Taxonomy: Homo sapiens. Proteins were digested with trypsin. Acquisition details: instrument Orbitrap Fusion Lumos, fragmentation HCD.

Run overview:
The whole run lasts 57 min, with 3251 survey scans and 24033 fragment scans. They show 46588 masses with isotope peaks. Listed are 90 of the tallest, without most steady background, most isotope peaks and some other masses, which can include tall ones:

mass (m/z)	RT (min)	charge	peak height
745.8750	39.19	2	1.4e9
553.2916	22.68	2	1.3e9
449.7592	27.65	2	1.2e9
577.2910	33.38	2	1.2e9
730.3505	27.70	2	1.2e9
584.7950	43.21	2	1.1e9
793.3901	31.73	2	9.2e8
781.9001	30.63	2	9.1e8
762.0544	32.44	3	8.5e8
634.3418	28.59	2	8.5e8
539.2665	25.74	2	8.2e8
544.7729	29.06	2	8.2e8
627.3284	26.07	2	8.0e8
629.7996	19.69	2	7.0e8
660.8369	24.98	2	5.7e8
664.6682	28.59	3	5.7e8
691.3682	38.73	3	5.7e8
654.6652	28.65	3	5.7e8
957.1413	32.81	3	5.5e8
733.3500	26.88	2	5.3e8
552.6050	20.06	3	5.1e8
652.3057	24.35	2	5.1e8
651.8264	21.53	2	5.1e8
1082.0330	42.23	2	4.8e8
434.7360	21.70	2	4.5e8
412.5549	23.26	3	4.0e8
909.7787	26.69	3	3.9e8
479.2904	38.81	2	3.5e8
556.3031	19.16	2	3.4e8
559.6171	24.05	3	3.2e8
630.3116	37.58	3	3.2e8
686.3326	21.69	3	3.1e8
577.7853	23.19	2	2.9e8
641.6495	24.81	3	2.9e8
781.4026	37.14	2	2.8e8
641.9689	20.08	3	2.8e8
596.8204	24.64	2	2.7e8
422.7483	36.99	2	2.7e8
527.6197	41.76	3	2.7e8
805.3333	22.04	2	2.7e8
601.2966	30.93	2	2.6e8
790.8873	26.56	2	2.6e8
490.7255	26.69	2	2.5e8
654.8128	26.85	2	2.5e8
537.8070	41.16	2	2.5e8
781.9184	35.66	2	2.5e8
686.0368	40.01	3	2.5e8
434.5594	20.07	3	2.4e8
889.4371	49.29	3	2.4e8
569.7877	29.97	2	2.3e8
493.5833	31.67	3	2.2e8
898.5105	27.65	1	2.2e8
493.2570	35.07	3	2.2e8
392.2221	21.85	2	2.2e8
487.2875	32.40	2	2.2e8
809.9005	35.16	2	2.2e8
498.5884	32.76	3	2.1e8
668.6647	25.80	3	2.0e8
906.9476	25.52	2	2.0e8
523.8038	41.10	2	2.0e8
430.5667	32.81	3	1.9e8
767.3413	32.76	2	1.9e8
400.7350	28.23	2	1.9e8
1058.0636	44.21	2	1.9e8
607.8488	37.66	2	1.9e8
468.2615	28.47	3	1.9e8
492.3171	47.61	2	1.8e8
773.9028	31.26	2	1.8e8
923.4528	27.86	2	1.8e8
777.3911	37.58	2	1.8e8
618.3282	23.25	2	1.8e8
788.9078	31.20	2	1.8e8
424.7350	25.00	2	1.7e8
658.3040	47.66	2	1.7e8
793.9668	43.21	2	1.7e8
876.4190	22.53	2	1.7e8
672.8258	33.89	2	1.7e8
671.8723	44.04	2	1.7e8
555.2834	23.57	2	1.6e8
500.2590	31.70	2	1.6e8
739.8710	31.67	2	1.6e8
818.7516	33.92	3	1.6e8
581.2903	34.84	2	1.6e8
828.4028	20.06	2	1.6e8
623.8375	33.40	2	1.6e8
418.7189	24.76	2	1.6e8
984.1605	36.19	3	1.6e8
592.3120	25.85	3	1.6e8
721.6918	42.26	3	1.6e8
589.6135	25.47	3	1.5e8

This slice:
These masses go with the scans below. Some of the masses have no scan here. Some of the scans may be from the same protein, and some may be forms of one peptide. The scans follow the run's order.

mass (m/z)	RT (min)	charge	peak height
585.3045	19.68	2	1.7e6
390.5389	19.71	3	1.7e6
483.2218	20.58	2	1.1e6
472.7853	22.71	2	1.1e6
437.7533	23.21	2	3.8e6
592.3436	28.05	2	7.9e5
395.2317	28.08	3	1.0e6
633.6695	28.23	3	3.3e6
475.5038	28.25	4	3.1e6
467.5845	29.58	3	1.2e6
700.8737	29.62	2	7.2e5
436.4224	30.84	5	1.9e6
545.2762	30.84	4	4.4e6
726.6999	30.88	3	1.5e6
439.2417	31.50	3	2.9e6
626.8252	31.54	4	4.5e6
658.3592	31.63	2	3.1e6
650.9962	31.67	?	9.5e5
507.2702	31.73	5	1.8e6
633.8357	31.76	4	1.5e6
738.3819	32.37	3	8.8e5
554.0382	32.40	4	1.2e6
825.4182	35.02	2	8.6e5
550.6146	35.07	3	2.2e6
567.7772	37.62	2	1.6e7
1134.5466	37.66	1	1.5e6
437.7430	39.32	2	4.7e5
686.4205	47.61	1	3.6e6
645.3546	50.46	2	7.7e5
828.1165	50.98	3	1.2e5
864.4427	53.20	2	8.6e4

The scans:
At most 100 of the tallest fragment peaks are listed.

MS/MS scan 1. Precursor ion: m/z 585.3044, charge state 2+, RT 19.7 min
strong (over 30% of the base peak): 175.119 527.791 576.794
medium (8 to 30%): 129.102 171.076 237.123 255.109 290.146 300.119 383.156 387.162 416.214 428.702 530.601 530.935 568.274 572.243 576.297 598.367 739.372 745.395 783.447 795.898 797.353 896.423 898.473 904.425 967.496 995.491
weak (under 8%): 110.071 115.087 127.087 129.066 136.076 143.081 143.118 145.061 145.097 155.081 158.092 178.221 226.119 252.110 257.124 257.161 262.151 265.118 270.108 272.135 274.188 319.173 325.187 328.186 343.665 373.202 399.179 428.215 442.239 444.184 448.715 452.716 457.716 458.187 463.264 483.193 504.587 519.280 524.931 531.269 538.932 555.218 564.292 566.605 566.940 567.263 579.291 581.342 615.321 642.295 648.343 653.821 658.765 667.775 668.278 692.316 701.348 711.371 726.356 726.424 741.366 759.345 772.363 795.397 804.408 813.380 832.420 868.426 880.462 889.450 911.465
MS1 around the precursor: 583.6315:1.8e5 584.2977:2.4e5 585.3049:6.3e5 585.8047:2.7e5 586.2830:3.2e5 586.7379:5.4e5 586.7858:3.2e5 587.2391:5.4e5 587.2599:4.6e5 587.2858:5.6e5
Likeliest peptide: DRDGQPQVVR, 0.99
From: Tenascin-X (TNXB, P22105)
Peak identities: 175.119 is y1, 274.188 is y2, 598.367 is y5, 726.424 is y6, 783.447 is y7, 898.473 is y8, 527.791 is y9^2, 272.135 is b2, 387.162 is b3, 444.184 is b4, 572.243 is b5, 797.353 is b7, 399.179 is b7^2, 896.423 is b8, 448.715 is b8^2, 995.491 is b9, 158.092 is y1-NH3, 257.161 is y2-NH3, 581.342 is y5-NH3, 880.462 is y8-H2O, 519.280 is y9-NH3^2, 255.109 is b2-NH3, 555.218 is b5-NH3, 868.426 is a8, 967.496 is a9, 576.297 is precursor-H2O^2, 576.794 is precursor-NH3^2, 226.119 is int QP, 325.187 is int PQV

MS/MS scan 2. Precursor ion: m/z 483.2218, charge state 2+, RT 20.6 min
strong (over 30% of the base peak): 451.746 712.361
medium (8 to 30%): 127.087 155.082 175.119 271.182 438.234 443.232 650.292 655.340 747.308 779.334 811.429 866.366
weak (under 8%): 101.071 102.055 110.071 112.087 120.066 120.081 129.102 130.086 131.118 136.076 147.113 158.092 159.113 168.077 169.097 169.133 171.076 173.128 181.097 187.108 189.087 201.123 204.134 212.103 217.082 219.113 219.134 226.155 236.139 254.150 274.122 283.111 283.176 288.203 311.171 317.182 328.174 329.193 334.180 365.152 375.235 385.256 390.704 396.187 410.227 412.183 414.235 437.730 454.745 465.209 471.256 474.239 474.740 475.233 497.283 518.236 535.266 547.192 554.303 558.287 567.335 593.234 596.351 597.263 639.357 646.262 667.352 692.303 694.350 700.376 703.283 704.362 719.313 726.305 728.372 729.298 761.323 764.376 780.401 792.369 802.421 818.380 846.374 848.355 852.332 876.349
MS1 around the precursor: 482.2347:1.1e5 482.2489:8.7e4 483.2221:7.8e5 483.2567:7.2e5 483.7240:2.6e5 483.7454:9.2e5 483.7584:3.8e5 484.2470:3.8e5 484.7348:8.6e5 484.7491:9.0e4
Likeliest peptide: VSEDC[Carbamidomethyl]SIR, 0.99
From: Tenascin-X (TNXB, P22105)
Peak identities: 175.119 is y1, 288.203 is y2, 375.235 is y3, 535.266 is y4, 650.292 is y5, 779.334 is y6, 866.366 is y7, 187.108 is b2, 158.092 is y1-NH3, 518.236 is y4-NH3, 761.323 is y6-H2O, 848.355 is y7-H2O, 169.097 is b2-H2O, 159.113 is a2, 102.055 is Imm-E, 112.087 is Imm-R-NH3

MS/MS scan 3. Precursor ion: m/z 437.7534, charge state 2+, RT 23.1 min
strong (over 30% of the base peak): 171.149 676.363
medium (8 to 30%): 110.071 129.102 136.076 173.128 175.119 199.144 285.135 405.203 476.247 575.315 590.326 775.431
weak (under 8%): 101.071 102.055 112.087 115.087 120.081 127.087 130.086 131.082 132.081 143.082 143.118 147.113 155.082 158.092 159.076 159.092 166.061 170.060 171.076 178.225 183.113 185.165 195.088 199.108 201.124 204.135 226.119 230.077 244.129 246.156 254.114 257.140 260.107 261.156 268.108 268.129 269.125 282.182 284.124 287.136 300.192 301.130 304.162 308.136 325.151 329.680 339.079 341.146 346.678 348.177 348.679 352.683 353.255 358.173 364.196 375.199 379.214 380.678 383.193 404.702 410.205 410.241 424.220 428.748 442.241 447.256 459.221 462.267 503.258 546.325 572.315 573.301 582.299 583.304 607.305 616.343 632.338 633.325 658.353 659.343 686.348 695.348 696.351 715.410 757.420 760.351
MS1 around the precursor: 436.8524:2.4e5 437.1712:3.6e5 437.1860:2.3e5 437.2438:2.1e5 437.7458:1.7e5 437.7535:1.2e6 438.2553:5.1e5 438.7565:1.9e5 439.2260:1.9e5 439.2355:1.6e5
Likeliest peptide: VVTVTAER, 0.99
From: Tenascin-X (TNXB, P22105)
Peak identities: 175.119 is y1, 304.162 is y2, 375.199 is y3, 476.247 is y4, 575.315 is y5, 676.363 is y6, 775.431 is y7, 199.144 is b2, 300.192 is b3, 158.092 is y1-NH3, 287.136 is y2-NH3, 358.173 is y3-NH3, 459.221 is y4-NH3, 658.353 is y6-H2O, 329.680 is y6-H2O^2, 757.420 is y7-H2O, 379.214 is y7-H2O^2, 282.182 is b3-H2O, 171.149 is a2, 428.748 is precursor-H2O^2, 173.128 is int VT-CO, 183.113 is int VT-H2O, 201.124 is int VT, 102.055 is Imm-E, 112.087 is Imm-R-NH3

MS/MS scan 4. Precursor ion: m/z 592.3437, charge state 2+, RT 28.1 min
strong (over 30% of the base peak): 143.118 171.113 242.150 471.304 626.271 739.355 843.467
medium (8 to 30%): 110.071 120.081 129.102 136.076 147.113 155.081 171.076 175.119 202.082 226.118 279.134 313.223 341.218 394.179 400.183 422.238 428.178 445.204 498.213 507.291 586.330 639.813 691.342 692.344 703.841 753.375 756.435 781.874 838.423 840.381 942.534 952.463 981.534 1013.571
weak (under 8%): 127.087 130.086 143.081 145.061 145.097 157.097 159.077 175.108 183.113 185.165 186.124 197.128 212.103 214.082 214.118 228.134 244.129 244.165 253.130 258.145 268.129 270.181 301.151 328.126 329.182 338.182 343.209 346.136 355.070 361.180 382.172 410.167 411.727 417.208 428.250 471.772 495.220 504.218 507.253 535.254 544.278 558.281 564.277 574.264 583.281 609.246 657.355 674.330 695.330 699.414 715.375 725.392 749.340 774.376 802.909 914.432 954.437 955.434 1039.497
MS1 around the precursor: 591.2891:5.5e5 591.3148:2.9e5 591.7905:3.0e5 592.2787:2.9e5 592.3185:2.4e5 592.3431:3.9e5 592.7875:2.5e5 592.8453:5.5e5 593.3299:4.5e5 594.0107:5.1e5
Likeliest peptide: AVAVSGLDPARK, 0.99
From: Tenascin-X (TNXB, P22105)
Peak identities: 147.113 is y1, 471.304 is y4, 586.330 is y5, 699.414 is y6, 756.435 is y7, 843.467 is y8, 422.238 is y8^2, 942.534 is y9, 471.772 is y9^2, 1013.571 is y10, 507.291 is y10^2, 171.113 is b2, 242.150 is b3, 341.218 is b4, 428.250 is b5, 129.102 is y1-H2O, 130.086 is y1-NH3, 143.118 is a2, 313.223 is a4, 226.118 is int VSG-H2O, 244.129 is int VSG, 258.145 is int AVS, 270.181 is int VAV

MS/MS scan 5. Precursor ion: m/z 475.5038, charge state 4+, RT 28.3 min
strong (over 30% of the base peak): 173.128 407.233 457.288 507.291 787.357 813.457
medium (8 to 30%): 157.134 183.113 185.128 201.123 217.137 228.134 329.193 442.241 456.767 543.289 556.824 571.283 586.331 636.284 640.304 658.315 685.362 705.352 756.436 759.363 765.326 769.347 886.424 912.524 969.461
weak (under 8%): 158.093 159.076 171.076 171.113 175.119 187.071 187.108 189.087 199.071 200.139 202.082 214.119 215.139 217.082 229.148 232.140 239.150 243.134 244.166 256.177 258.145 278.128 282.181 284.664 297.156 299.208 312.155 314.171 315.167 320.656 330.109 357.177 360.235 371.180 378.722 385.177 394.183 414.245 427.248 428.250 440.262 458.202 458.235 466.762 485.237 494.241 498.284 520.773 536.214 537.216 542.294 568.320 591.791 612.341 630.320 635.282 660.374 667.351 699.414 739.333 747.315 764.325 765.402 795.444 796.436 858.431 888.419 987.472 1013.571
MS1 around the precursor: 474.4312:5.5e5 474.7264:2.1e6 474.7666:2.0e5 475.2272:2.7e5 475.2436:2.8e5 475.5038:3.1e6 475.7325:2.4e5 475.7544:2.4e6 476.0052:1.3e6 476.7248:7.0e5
Likeliest peptide: VRGEESEVTVGGLEPGRK, 0.99
From: Tenascin-X (TNXB, P22105)
Peak identities: 360.235 is y3, 457.288 is y4, 229.148 is y4^2, 586.331 is y5, 699.414 is y6, 756.436 is y7, 378.722 is y7^2, 813.457 is y8, 407.233 is y8^2, 912.524 is y9, 456.767 is y9^2, 1013.571 is y10, 507.291 is y10^2, 556.824 is y11^2, 256.177 is b2, 442.241 is b4, 571.283 is b5, 658.315 is b6, 787.357 is b7, 394.183 is b7^2, 886.424 is b8, 987.472 is b9, 494.241 is b9^2, 440.262 is y4-NH3, 568.320 is y5-H2O, 284.664 is y5-H2O^2, 795.444 is y8-H2O, 796.436 is y8-NH3, 498.284 is y10-H2O^2, 612.341 is y12-H2O^2, 239.150 is b2-NH3, 640.304 is b6-H2O, 320.656 is b6-H2O^2, 769.347 is b7-H2O, 385.177 is b7-H2O^2, 969.461 is b9-H2O, 485.237 is b9-H2O^2, 591.791 is b12-H2O^2, 414.245 is a4, 543.289 is a5, 630.320 is a6, 759.363 is a7, 858.431 is a8, 159.076 is int GE-CO, 171.113 is int GL, 173.128 is int VT-CO, 183.113 is int VT-H2O, 187.071 is int GE, 189.087 is int ES-CO, 199.071 is int ES-H2O, 201.123 is int VT, 214.119 is int VGG, 215.139 is int LE-CO, 217.082 is int ES, 228.134 is int GGL, 243.134 is int LE, 258.145 is int TVG, 315.167 is int TVGG, 357.177 is int GGLE

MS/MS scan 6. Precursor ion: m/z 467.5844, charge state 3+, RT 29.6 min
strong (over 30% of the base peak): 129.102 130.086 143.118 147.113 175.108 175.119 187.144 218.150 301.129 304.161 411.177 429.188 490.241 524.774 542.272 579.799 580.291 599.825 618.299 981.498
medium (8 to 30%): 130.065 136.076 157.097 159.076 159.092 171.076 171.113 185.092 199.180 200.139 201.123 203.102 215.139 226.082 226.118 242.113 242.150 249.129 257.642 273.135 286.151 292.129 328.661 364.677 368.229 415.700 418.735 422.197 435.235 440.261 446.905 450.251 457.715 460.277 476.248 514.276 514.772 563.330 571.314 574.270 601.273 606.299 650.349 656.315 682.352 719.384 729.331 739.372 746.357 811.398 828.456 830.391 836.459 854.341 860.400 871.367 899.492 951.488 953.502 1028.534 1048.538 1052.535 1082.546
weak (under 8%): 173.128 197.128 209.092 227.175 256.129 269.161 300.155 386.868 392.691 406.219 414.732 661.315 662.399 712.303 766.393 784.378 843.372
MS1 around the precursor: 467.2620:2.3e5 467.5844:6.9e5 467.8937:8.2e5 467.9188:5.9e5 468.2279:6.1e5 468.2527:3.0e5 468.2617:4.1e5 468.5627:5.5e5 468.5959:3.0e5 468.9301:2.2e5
Likeliest peptide: TTGLEAPRDLEAK, 0.99
From: Tenascin-X (TNXB, P22105)
Peak identities: 147.113 is y1, 218.150 is y2, 460.277 is y4, 828.456 is y7, 414.732 is y7^2, 899.492 is y8, 450.251 is y8^2, 1028.534 is y9, 514.772 is y9^2, 571.314 is y10^2, 599.825 is y11^2, 650.349 is y12^2, 203.102 is b2, 129.102 is y1-H2O, 130.086 is y1-NH3, 200.139 is y2-H2O, 201.123 is y2-NH3, 406.219 is y7-NH3^2, 185.092 is b2-H2O, 242.113 is b3-H2O, 175.108 is a2, 300.155 is int GLE, 682.352 is int PRDLEA

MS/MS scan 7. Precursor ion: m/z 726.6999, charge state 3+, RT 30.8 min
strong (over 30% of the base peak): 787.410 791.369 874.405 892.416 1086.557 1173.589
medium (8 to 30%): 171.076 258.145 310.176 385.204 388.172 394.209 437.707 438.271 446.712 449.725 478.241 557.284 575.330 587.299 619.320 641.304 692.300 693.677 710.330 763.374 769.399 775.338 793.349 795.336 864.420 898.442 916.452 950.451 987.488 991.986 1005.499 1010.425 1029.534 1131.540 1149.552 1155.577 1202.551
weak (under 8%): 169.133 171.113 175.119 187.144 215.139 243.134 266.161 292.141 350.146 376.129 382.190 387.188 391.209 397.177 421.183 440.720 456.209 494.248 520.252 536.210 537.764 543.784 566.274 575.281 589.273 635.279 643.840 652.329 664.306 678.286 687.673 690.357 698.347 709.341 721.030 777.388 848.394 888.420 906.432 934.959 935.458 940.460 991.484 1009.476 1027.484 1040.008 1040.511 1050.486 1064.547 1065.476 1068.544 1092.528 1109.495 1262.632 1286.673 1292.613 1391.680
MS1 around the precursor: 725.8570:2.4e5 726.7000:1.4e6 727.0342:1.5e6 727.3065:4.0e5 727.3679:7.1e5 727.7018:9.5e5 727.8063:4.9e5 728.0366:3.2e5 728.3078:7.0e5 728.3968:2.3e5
Likeliest peptide: VPGHEDGVTISGLEPDHKYK, 0.99
From: Tenascin-X (TNXB, P22105)
Peak identities: 310.176 is y2, 438.271 is y3, 575.330 is y4, 690.357 is y5, 787.410 is y6, 394.209 is y6^2, 916.452 is y7, 1029.534 is y8, 1086.557 is y9, 543.784 is y9^2, 1173.589 is y10, 587.299 is y10^2, 1286.673 is y11, 643.840 is y11^2, 991.484 is y18^2, 1040.008 is y19^2, 693.677 is y19^3, 391.209 is b4, 520.252 is b5, 635.279 is b6, 692.300 is b7, 791.369 is b8, 892.416 is b9, 446.712 is b9^2, 1005.499 is b10, 1092.528 is b11, 1149.552 is b12, 575.281 is b12^2, 1262.632 is b13, 1391.680 is b14, 934.959 is b18^2, 769.399 is y6-H2O, 385.204 is y6-H2O^2, 898.442 is y7-H2O, 449.725 is y7-H2O^2, 1068.544 is y9-H2O, 1155.577 is y10-H2O, 874.405 is b9-H2O, 437.707 is b9-H2O^2, 987.488 is b10-H2O, 494.248 is b10-H2O^2, 537.764 is b11-H2O^2, 1131.540 is b12-H2O, 566.274 is b12-H2O^2, 169.133 is a2, 664.306 is a7, 763.374 is a8, 864.420 is a9, 721.030 is precursor-NH3^3, 171.113 is int GL, 187.144 is int TI-CO, 215.139 is int TI, 243.134 is int LE, 258.145 is int GVT, 266.161 is int HK, 292.141 is int PGH, 350.146 is int PDH, 387.188 is int SGLE, 421.183 is int PGHE, 478.241 is int PDHK, 536.210 is int PGHED, 641.304 is int PDHKY, 935.458 is b18^2 M+1, 991.986 is y18^2 M+1, 1040.511 is y19^2 M+1

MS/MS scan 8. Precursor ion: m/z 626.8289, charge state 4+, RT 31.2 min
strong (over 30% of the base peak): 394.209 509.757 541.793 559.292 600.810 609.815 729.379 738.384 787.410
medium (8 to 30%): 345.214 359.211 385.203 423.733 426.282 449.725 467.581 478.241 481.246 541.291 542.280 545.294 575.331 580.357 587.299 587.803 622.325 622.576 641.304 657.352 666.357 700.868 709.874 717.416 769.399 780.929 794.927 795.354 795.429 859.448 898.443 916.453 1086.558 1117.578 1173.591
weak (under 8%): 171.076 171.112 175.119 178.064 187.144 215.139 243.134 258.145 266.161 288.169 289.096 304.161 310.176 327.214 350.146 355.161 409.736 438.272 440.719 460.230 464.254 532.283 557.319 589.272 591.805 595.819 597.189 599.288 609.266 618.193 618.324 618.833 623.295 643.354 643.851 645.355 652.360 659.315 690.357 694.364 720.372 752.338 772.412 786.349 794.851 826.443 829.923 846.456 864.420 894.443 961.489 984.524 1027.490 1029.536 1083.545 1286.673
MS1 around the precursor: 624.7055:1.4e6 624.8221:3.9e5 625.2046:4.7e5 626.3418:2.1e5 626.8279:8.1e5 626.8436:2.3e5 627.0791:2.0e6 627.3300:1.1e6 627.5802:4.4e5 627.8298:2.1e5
Relative to scan 7, the neutral mass is about 326.21 Da heavier. The peaks in common include that scan's y6, y6^2, y7, y8, y9, y10, y10^2 and y11. Shifted by that mass, divided by the ion's charge: that scan's b4 to 717.416 (b7 here), b5 to 846.456 (b8 here), b6 to 961.489 (b9 here), b8 to 1117.578 (b11 here), b9^2 to 609.815 (b12^2 here).
Likeliest peptide: AVRVPGHEDGVTISGLEPDHKYK, 0.99
From: Tenascin-X (TNXB, P22105)
Peak identities: 310.176 is y2, 438.272 is y3, 575.331 is y4, 288.169 is y4^2, 690.357 is y5, 787.410 is y6, 394.209 is y6^2, 916.453 is y7, 1029.536 is y8, 1086.558 is y9, 1173.591 is y10, 587.299 is y10^2, 1286.673 is y11, 694.364 is y12^2, 772.412 is y14^2, 829.923 is y15^2, 894.443 is y16^2, 171.112 is b2, 327.214 is b3, 426.282 is b4, 580.357 is b6, 717.416 is b7, 359.211 is b7^2, 846.456 is b8, 423.733 is b8^2, 961.489 is b9, 481.246 is b9^2, 509.757 is b10^2, 1117.578 is b11, 559.292 is b11^2, 609.815 is b12^2, 666.357 is b13^2, 709.874 is b14^2, 738.384 is b15^2, 794.927 is b16^2, 859.448 is b17^2, 557.319 is y4-H2O, 769.399 is y6-H2O, 385.203 is y6-H2O^2, 898.443 is y7-H2O, 449.725 is y7-H2O^2, 600.810 is b12-H2O^2, 657.352 is b13-H2O^2, 700.868 is b14-H2O^2, 729.379 is b15-H2O^2, 622.325 is precursor-H2O^4, 622.576 is precursor-NH3^4, 187.144 is int TI-CO, 215.139 is int TI, 243.134 is int LE, 258.145 is int GVT, 266.161 is int HK, 350.146 is int PDH, 478.241 is int PDHK, 641.304 is int PDHKY, 795.429 is b16^2 M+1

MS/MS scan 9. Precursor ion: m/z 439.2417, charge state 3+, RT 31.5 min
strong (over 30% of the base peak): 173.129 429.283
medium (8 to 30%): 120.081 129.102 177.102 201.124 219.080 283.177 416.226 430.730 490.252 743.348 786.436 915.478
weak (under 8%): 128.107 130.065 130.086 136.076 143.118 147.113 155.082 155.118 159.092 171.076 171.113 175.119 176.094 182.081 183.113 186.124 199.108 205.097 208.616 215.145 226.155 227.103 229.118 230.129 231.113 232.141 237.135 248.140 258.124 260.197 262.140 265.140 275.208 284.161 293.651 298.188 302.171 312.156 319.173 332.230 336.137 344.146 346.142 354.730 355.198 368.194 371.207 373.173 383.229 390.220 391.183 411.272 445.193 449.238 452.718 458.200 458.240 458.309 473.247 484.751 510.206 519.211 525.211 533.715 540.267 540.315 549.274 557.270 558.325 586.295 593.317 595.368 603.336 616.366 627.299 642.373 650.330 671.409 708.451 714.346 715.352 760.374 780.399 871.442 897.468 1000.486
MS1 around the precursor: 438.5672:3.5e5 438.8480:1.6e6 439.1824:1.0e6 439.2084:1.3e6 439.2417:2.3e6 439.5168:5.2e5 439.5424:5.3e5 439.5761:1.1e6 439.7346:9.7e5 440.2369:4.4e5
Likeliest peptide: TVTVEDLEPGKK, 0.99
From: Tenascin-X (TNXB, P22105)
Peak identities: 147.113 is y1, 275.208 is y2, 332.230 is y3, 429.283 is y4, 215.145 is y4^2, 558.325 is y5, 671.409 is y6, 786.436 is y7, 915.478 is y8, 458.240 is y8^2, 201.124 is b2, 302.171 is b3, 129.102 is y1-H2O, 130.086 is y1-NH3, 411.272 is y4-H2O, 540.315 is y5-H2O, 897.468 is y8-H2O, 449.238 is y8-H2O^2, 183.113 is b2-H2O, 284.161 is b3-H2O, 383.229 is b4-H2O, 627.299 is b6-H2O, 173.129 is a2, 155.082 is int PG, 186.124 is int GK, 199.108 is int EP-CO, 227.103 is int EP, 229.118 is int VE, 283.177 is int PGK, 344.146 is int VED, 445.193 is int TVED

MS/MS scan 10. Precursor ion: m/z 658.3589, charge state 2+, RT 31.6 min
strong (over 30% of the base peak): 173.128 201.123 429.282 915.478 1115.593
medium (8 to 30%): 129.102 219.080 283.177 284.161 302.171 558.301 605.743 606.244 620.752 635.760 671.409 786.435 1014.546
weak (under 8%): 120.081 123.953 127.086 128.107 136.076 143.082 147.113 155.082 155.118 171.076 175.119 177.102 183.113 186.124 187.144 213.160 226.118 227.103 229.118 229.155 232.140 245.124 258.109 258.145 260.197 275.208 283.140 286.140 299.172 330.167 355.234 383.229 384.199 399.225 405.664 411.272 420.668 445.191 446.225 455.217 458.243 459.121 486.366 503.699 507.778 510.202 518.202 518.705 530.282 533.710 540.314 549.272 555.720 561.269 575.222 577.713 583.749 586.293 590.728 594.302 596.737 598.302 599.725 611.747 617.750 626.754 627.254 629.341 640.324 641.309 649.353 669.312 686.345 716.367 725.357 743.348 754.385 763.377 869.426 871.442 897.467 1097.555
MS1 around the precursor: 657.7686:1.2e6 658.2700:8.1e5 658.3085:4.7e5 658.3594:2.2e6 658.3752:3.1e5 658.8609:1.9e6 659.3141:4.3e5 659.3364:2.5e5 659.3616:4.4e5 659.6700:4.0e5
The same neutral mass as scan 9, at another charge and at about the same time. Shared peaks include scan 9's b3, y1, y2, y4, y6, y7, y8 and y8^2.
Likeliest peptide: TVTVEDLEPGKK, 0.99
From: Tenascin-X (TNXB, P22105)
Peak identities: 147.113 is y1, 275.208 is y2, 429.282 is y4, 671.409 is y6, 786.435 is y7, 915.478 is y8, 458.243 is y8^2, 1014.546 is y9, 507.778 is y9^2, 1115.593 is y10, 558.301 is y10^2, 201.123 is b2, 302.171 is b3, 530.282 is b5, 129.102 is y1-H2O, 411.272 is y4-H2O, 540.314 is y5-H2O, 897.467 is y8-H2O, 183.113 is b2-H2O, 284.161 is b3-H2O, 383.229 is b4-H2O, 869.426 is b8-H2O, 173.128 is a2, 649.353 is precursor-H2O^2, 127.086 is int PG-CO, 155.082 is int PG, 186.124 is int GK, 227.103 is int EP, 229.118 is int VE, 283.177 is int PGK, 330.167 is int TVE, 445.191 is int TVED, 455.217 is int DLEP

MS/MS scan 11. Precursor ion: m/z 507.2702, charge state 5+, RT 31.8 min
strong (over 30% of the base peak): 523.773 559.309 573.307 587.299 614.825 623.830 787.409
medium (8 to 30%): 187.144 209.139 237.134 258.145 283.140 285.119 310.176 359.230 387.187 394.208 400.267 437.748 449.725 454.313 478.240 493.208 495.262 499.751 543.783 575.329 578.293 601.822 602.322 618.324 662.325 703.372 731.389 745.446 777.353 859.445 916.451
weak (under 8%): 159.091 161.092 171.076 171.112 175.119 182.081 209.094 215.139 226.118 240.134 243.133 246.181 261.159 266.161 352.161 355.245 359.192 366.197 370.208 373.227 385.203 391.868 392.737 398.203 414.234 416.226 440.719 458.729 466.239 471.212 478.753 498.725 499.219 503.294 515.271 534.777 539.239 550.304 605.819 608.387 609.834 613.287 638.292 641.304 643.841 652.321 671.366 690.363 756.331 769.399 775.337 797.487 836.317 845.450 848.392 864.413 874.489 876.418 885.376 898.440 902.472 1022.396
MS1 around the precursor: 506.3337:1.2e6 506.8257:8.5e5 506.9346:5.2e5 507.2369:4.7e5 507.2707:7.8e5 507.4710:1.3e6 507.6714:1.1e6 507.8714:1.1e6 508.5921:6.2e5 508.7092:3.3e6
Relative to scan 7, this peptide measures about 354.24 Da heavier. The peaks in common include that scan's y4, y5, y6, y6^2, y7, y9^2, y10^2 and y11^2. Shifted by that mass, divided by the ion's charge: scan 7's b4 to 745.446 (b7 here), b5 to 874.489 (b8 here), b9^2 to 623.830 (b12^2 here).
Likeliest peptide: VVRVPGHEDGVTISGLEPDHKYK, 0.99
From: Tenascin-X (TNXB, P22105)
Peak identities: 310.176 is y2, 575.329 is y4, 690.363 is y5, 787.409 is y6, 394.208 is y6^2, 916.451 is y7, 458.729 is y7^2, 515.271 is y8^2, 543.783 is y9^2, 587.299 is y10^2, 391.868 is y10^3, 643.841 is y11^2, 355.245 is b3, 454.313 is b4, 608.387 is b6, 745.446 is b7, 373.227 is b7^2, 874.489 is b8, 437.748 is b8^2, 495.262 is b9^2, 523.773 is b10^2, 573.307 is b11^2, 623.830 is b12^2, 416.226 is b12^3, 769.399 is y6-H2O, 385.203 is y6-H2O^2, 898.440 is y7-H2O, 449.725 is y7-H2O^2, 534.777 is y9-H2O^2, 578.293 is y10-H2O^2, 614.825 is b12-H2O^2, 671.366 is b13-H2O^2, 171.112 is int GL, 187.144 is int TI-CO, 215.139 is int TI, 240.134 is int GVT-H2O, 243.133 is int LE, 258.145 is int GVT, 266.161 is int HK, 359.192 is int TISG, 387.187 is int SGLE, 478.240 is int PDHK, 641.304 is int PDHKY

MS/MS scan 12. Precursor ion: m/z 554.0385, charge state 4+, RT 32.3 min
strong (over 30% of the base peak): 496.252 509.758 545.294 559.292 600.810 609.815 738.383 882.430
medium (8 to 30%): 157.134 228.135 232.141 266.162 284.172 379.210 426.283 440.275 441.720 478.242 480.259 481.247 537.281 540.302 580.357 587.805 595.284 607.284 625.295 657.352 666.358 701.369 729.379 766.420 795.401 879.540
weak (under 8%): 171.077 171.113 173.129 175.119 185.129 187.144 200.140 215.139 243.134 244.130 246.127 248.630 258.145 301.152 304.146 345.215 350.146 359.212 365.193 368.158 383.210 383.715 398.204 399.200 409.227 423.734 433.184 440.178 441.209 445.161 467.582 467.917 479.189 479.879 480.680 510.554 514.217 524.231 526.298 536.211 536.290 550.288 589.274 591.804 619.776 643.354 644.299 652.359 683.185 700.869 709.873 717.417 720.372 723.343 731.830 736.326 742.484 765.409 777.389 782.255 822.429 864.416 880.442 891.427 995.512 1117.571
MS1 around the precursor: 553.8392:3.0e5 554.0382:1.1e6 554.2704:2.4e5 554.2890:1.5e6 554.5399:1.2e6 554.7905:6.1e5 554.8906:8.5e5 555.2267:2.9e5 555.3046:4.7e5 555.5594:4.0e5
Compared with scan 8, the neutral mass is about 291.16 Da lighter. The peaks in common include that scan's b8^2, b9^2, b10^2, b11, b11^2, b12^2, b13^2 and b14^2. Moved by the same mass, divided by the ion's charge: scan 8's y4 to 284.172 (y2 here), y5 to 399.200 (y3 here), y6 to 496.252 (y4 here), y6^2 to 248.630 (y4^2 here), y7 to 625.295 (y5 here).
Likeliest peptide: AVRVPGHEDGVTISGLEPDHK, 0.99
From: Tenascin-X (TNXB, P22105)
Peak identities: 284.172 is y2, 399.200 is y3, 496.252 is y4, 248.630 is y4^2, 625.295 is y5, 738.383 is y6, 795.401 is y7, 398.204 is y7^2, 882.430 is y8, 441.720 is y8^2, 995.512 is y9, 171.113 is b2, 426.283 is b4, 580.357 is b6, 717.417 is b7, 359.212 is b7^2, 423.734 is b8^2, 481.247 is b9^2, 509.758 is b10^2, 1117.571 is b11, 559.292 is b11^2, 609.815 is b12^2, 666.358 is b13^2, 709.873 is b14^2, 266.162 is y2-H2O, 478.242 is y4-H2O, 607.284 is y5-H2O, 304.146 is y5-H2O^2, 720.372 is y6-H2O, 777.389 is y7-H2O, 864.416 is y8-H2O, 550.288 is b11-H2O^2, 600.810 is b12-H2O^2, 657.352 is b13-H2O^2, 700.869 is b14-H2O^2, 729.379 is b15-H2O^2, 187.144 is int TI-CO, 215.139 is int TI, 243.134 is int LE, 258.145 is int GVT, 350.146 is int PDH, 479.189 is int EPDH, 536.211 is int PGHED, 701.369 is b14-H2O^2 M+1

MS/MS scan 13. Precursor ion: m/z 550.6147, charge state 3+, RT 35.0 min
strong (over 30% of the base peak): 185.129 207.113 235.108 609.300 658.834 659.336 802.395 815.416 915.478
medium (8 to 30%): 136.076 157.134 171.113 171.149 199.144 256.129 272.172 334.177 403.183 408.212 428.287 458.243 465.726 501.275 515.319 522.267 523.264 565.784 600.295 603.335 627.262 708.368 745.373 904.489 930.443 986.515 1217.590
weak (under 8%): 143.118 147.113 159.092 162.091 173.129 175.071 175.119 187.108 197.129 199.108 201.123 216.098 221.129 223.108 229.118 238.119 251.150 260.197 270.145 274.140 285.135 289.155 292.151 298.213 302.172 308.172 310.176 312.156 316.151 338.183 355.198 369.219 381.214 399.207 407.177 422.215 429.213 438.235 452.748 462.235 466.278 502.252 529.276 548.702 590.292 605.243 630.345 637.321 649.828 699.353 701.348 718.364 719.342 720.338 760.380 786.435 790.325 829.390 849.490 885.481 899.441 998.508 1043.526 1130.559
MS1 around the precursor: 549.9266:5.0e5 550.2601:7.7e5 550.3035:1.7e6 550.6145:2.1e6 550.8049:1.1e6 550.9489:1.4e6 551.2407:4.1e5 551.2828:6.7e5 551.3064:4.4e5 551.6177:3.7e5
Likeliest peptide: SFVVSSLDPDHKYR, 0.99
From: Tenascin-X (TNXB, P22105)
Peak identities: 175.119 is y1, 338.183 is y2, 466.278 is y3, 603.335 is y4, 302.172 is y4^2, 718.364 is y5, 815.416 is y6, 408.212 is y6^2, 930.443 is y7, 465.726 is y7^2, 1043.526 is y8, 522.267 is y8^2, 1130.559 is y9, 565.784 is y9^2, 1217.590 is y10, 609.300 is y10^2, 658.834 is y11^2, 708.368 is y12^2, 235.108 is b2, 334.177 is b3, 399.207 is y6-H2O^2, 600.295 is y10-H2O^2, 649.828 is y11-H2O^2, 207.113 is a2, 171.149 is int VV-CO, 173.129 is int SL-CO, 175.071 is int SS, 187.108 is int VS, 199.144 is int VV, 201.123 is int SL, 229.118 is int LD, 256.129 is int VSS-H2O, 274.140 is int VSS, 316.151 is int SLD, 403.183 is int SSLD, 136.076 is Imm-Y, 659.336 is y11^2 M+1

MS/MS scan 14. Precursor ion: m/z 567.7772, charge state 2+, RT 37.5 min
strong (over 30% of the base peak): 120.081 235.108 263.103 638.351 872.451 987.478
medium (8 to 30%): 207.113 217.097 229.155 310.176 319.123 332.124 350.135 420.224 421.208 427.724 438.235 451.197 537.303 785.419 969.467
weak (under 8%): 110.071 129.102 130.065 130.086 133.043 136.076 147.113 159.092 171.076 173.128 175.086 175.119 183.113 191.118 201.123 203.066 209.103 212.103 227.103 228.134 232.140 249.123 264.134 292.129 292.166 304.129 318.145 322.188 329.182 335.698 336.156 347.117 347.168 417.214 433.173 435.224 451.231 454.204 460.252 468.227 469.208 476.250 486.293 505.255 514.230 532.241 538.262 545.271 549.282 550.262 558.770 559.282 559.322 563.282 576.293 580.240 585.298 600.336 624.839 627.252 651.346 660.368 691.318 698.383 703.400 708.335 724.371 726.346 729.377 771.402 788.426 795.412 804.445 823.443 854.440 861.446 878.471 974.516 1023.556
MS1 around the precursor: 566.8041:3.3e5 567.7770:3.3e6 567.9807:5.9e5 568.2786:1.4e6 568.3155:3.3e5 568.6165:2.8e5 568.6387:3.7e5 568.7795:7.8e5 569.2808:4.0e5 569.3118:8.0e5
Likeliest peptide: FDSFTVQYK, 0.99
From: Tenascin-X (TNXB, P22105)
Peak identities: 147.113 is y1, 310.176 is y2, 438.235 is y3, 537.303 is y4, 638.351 is y5, 785.419 is y6, 872.451 is y7, 987.478 is y8, 263.103 is b2, 350.135 is b3, 129.102 is y1-H2O, 130.086 is y1-NH3, 292.166 is y2-H2O, 420.224 is y3-H2O, 421.208 is y3-NH3, 854.440 is y7-H2O, 427.724 is y7-H2O^2, 969.467 is y8-H2O, 332.124 is b3-H2O, 580.240 is b5-H2O, 235.108 is a2, 558.770 is precursor-H2O^2, 173.128 is int TV-CO, 183.113 is int TV-H2O, 201.123 is int TV, 203.066 is int DS, 228.134 is int VQ, 249.123 is int FT, 264.134 is int QY-CO, 292.129 is int QY, 318.145 is int SFT-H2O, 329.182 is int TVQ, 336.156 is int SFT, 435.224 is int SFTV, 476.250 is int FTVQ, 120.081 is Imm-F, 136.076 is Imm-Y

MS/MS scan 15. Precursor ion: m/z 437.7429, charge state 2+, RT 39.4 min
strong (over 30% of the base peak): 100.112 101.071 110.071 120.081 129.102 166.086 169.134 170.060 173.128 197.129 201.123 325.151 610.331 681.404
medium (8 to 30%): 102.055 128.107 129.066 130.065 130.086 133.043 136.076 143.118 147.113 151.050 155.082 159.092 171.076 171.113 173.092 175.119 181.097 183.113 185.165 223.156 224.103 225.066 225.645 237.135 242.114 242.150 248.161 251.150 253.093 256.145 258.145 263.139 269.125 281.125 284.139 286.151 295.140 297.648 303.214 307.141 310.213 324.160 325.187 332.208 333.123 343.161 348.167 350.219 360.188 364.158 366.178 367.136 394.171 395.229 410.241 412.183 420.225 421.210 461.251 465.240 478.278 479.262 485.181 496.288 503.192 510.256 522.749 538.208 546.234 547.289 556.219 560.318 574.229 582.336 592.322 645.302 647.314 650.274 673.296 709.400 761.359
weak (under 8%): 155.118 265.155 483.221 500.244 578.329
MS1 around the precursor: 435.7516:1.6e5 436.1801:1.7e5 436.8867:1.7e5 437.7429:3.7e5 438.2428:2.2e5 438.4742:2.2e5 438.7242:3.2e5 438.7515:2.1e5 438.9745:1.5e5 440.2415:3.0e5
Likeliest peptide: ERPLNVF, 0.85
From: Tenascin-X (TNXB, P22105)
Peak identities: 166.086 is y1, 265.155 is y2, 286.151 is b2, 496.288 is b4, 610.331 is b5, 709.400 is b6, 269.125 is b2-NH3, 366.178 is b3-NH3, 478.278 is b4-H2O, 479.262 is b4-NH3, 592.322 is b5-H2O, 102.055 is a1, 582.336 is a5, 681.404 is a6, 120.081 is Imm-F

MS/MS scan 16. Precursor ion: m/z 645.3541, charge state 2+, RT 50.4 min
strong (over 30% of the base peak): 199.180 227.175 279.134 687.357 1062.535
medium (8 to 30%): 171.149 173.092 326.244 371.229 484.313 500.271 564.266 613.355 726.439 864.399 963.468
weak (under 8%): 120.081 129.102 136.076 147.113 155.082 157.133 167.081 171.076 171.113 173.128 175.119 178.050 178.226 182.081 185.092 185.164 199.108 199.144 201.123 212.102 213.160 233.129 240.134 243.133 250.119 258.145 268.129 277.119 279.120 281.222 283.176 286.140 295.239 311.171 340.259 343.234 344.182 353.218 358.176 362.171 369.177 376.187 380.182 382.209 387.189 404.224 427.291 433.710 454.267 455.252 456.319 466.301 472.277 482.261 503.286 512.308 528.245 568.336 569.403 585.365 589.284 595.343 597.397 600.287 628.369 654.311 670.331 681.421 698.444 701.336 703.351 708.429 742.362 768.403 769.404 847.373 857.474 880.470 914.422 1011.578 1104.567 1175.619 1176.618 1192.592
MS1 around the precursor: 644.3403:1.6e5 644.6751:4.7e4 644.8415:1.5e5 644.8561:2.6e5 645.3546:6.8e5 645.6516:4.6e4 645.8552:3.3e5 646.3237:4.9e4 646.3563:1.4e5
Likeliest peptide: ILISGLEPSTPY, 0.99
From: Tenascin-X (TNXB, P22105) (or a close relative)
Peak identities: 182.081 is y1, 279.134 is y2, 380.182 is y3, 564.266 is y5, 1176.618 is y11, 227.175 is b2, 340.259 is b3, 427.291 is b4, 484.313 is b5, 597.397 is b6, 726.439 is b7, 1011.578 is b10, 362.171 is y3-H2O, 466.301 is b5-H2O, 708.429 is b7-H2O, 199.180 is a2, 456.319 is a5, 569.403 is a6, 698.444 is a7, 167.081 is int PS-H2O, 171.113 is int GL, 173.128 is int IS-CO, 185.092 is int PS, 199.108 is int TP, 201.123 is int IS, 240.134 is int ISG-H2O, 243.133 is int LE, 258.145 is int ISG, 268.129 is int PST-H2O, 286.140 is int PST, 371.229 is int LISG, 387.189 is int SGLE, 136.076 is Imm-Y

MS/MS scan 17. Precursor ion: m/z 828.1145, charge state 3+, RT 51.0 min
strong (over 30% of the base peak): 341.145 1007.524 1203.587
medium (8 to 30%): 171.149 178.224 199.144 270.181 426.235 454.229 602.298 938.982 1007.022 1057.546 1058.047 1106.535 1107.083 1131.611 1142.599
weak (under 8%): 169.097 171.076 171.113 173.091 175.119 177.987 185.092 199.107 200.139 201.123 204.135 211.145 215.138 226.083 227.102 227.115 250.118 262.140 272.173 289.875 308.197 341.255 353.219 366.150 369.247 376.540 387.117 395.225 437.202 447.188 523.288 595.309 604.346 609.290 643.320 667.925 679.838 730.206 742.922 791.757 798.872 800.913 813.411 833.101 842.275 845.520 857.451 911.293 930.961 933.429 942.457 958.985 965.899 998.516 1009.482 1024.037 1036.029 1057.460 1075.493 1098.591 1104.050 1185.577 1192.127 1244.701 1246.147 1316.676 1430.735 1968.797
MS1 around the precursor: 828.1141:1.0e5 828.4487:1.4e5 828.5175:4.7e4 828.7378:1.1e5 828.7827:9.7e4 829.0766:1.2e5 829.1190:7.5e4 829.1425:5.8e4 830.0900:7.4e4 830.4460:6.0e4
Likeliest peptide: VVAVTPTTLELGW[Dioxidation]LRPQAEVDR, 0.35
From: Tenascin-X (TNXB, P22105), if the peptide is right
Peak identities: 175.119 is y1, 679.838 is y11^2, 800.913 is y13^2, 857.451 is y14^2, 1007.022 is y17^2, 1057.546 is y18^2, 1107.083 is y19^2, 1142.599 is y20^2, 1192.127 is y21^2, 199.144 is b2, 270.181 is b3, 369.247 is b4, 998.516 is y17-NH3^2, 171.149 is a2, 341.255 is a4, 1007.524 is y17^2 M+1, 1058.047 is y18^2 M+1

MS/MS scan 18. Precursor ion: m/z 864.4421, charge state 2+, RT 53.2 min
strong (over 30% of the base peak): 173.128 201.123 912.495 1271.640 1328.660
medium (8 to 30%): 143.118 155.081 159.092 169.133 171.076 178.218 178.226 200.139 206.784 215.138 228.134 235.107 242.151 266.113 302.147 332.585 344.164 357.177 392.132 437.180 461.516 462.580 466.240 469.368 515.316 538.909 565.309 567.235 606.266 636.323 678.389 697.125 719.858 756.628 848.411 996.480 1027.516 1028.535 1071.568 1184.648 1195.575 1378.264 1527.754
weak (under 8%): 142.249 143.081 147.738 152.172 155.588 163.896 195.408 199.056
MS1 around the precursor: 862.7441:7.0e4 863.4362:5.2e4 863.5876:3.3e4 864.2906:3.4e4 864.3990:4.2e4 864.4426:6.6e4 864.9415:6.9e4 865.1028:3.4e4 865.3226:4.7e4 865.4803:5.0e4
Likeliest peptide: TVAQGPFDSFLVQYR, 0.99
From: Tenascin-X (TNXB, P22105)
Peak identities: 466.240 is y3, 565.309 is y4, 678.389 is y5, 912.495 is y7, 1027.516 is y8, 1271.640 is y10, 636.323 is y10^2, 1328.660 is y11, 1527.754 is y13, 201.123 is b2, 719.858 is y12-H2O^2, 173.128 is a2, 155.081 is int GP, 200.139 is int VQ-CO, 228.134 is int VQ, 235.107 is int SF, 302.147 is int GPF

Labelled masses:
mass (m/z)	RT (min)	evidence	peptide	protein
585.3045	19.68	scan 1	DRDGQPQVVR	TNXB
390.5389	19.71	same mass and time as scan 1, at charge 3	DRDGQPQVVR	TNXB
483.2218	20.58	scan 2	VSEDC[Carbamidomethyl]SIR	TNXB
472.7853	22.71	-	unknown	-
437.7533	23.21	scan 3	VVTVTAER	TNXB
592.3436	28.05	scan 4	AVAVSGLDPARK	TNXB
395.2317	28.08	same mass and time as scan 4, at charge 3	AVAVSGLDPARK	TNXB
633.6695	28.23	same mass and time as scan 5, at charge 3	VRGEESEVTVGGLEPGRK	TNXB
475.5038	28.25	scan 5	VRGEESEVTVGGLEPGRK	TNXB
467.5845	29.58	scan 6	TTGLEAPRDLEAK	TNXB
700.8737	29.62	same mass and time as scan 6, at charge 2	TTGLEAPRDLEAK	TNXB
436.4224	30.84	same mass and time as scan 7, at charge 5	VPGHEDGVTISGLEPDHKYK	TNXB
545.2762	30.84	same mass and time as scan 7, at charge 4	VPGHEDGVTISGLEPDHKYK	TNXB
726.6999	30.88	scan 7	VPGHEDGVTISGLEPDHKYK	TNXB
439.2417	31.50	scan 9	TVTVEDLEPGKK	TNXB
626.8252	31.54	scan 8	AVRVPGHEDGVTISGLEPDHKYK	TNXB
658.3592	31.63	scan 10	TVTVEDLEPGKK	TNXB
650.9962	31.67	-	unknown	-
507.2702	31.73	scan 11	VVRVPGHEDGVTISGLEPDHKYK	TNXB
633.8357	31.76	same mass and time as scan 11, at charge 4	VVRVPGHEDGVTISGLEPDHKYK	TNXB
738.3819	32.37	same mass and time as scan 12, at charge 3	AVRVPGHEDGVTISGLEPDHK	TNXB
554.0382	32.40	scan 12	AVRVPGHEDGVTISGLEPDHK	TNXB
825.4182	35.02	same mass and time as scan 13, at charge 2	SFVVSSLDPDHKYR	TNXB
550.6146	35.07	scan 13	SFVVSSLDPDHKYR	TNXB
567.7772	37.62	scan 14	FDSFTVQYK	TNXB
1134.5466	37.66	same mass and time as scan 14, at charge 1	FDSFTVQYK	TNXB
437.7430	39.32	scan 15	ERPLNVF	TNXB
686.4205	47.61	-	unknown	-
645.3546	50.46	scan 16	ILISGLEPSTPY	TNXB (or a close relative)
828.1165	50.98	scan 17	VVAVTPTTLELGW[Dioxidation]LRPQAEVDR (only a guess)	TNXB, if the peptide is right
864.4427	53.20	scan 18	TVAQGPFDSFLVQYR	TNXB

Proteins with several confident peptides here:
- Scans 1, 2, 3, 4, 5, 6, 7, 8, 9, 10, 11, 12, 13, 14, 15, 16 and 18: 16 peptides of Tenascin-X (TNXB, P22105). These scans cover residues 612-619, 905-912, 1211-1224, 1399-1407, 2237-2259, 2782-2799, 2887-2909, 3202-3211, 3283-3297, 3314-3325, 3501-3512, 3609-3620, 3930-3942 and 4053-4059 of its 4244 residues. 1 of the peptides could also come from a close relative. Scan 17 may belong here too.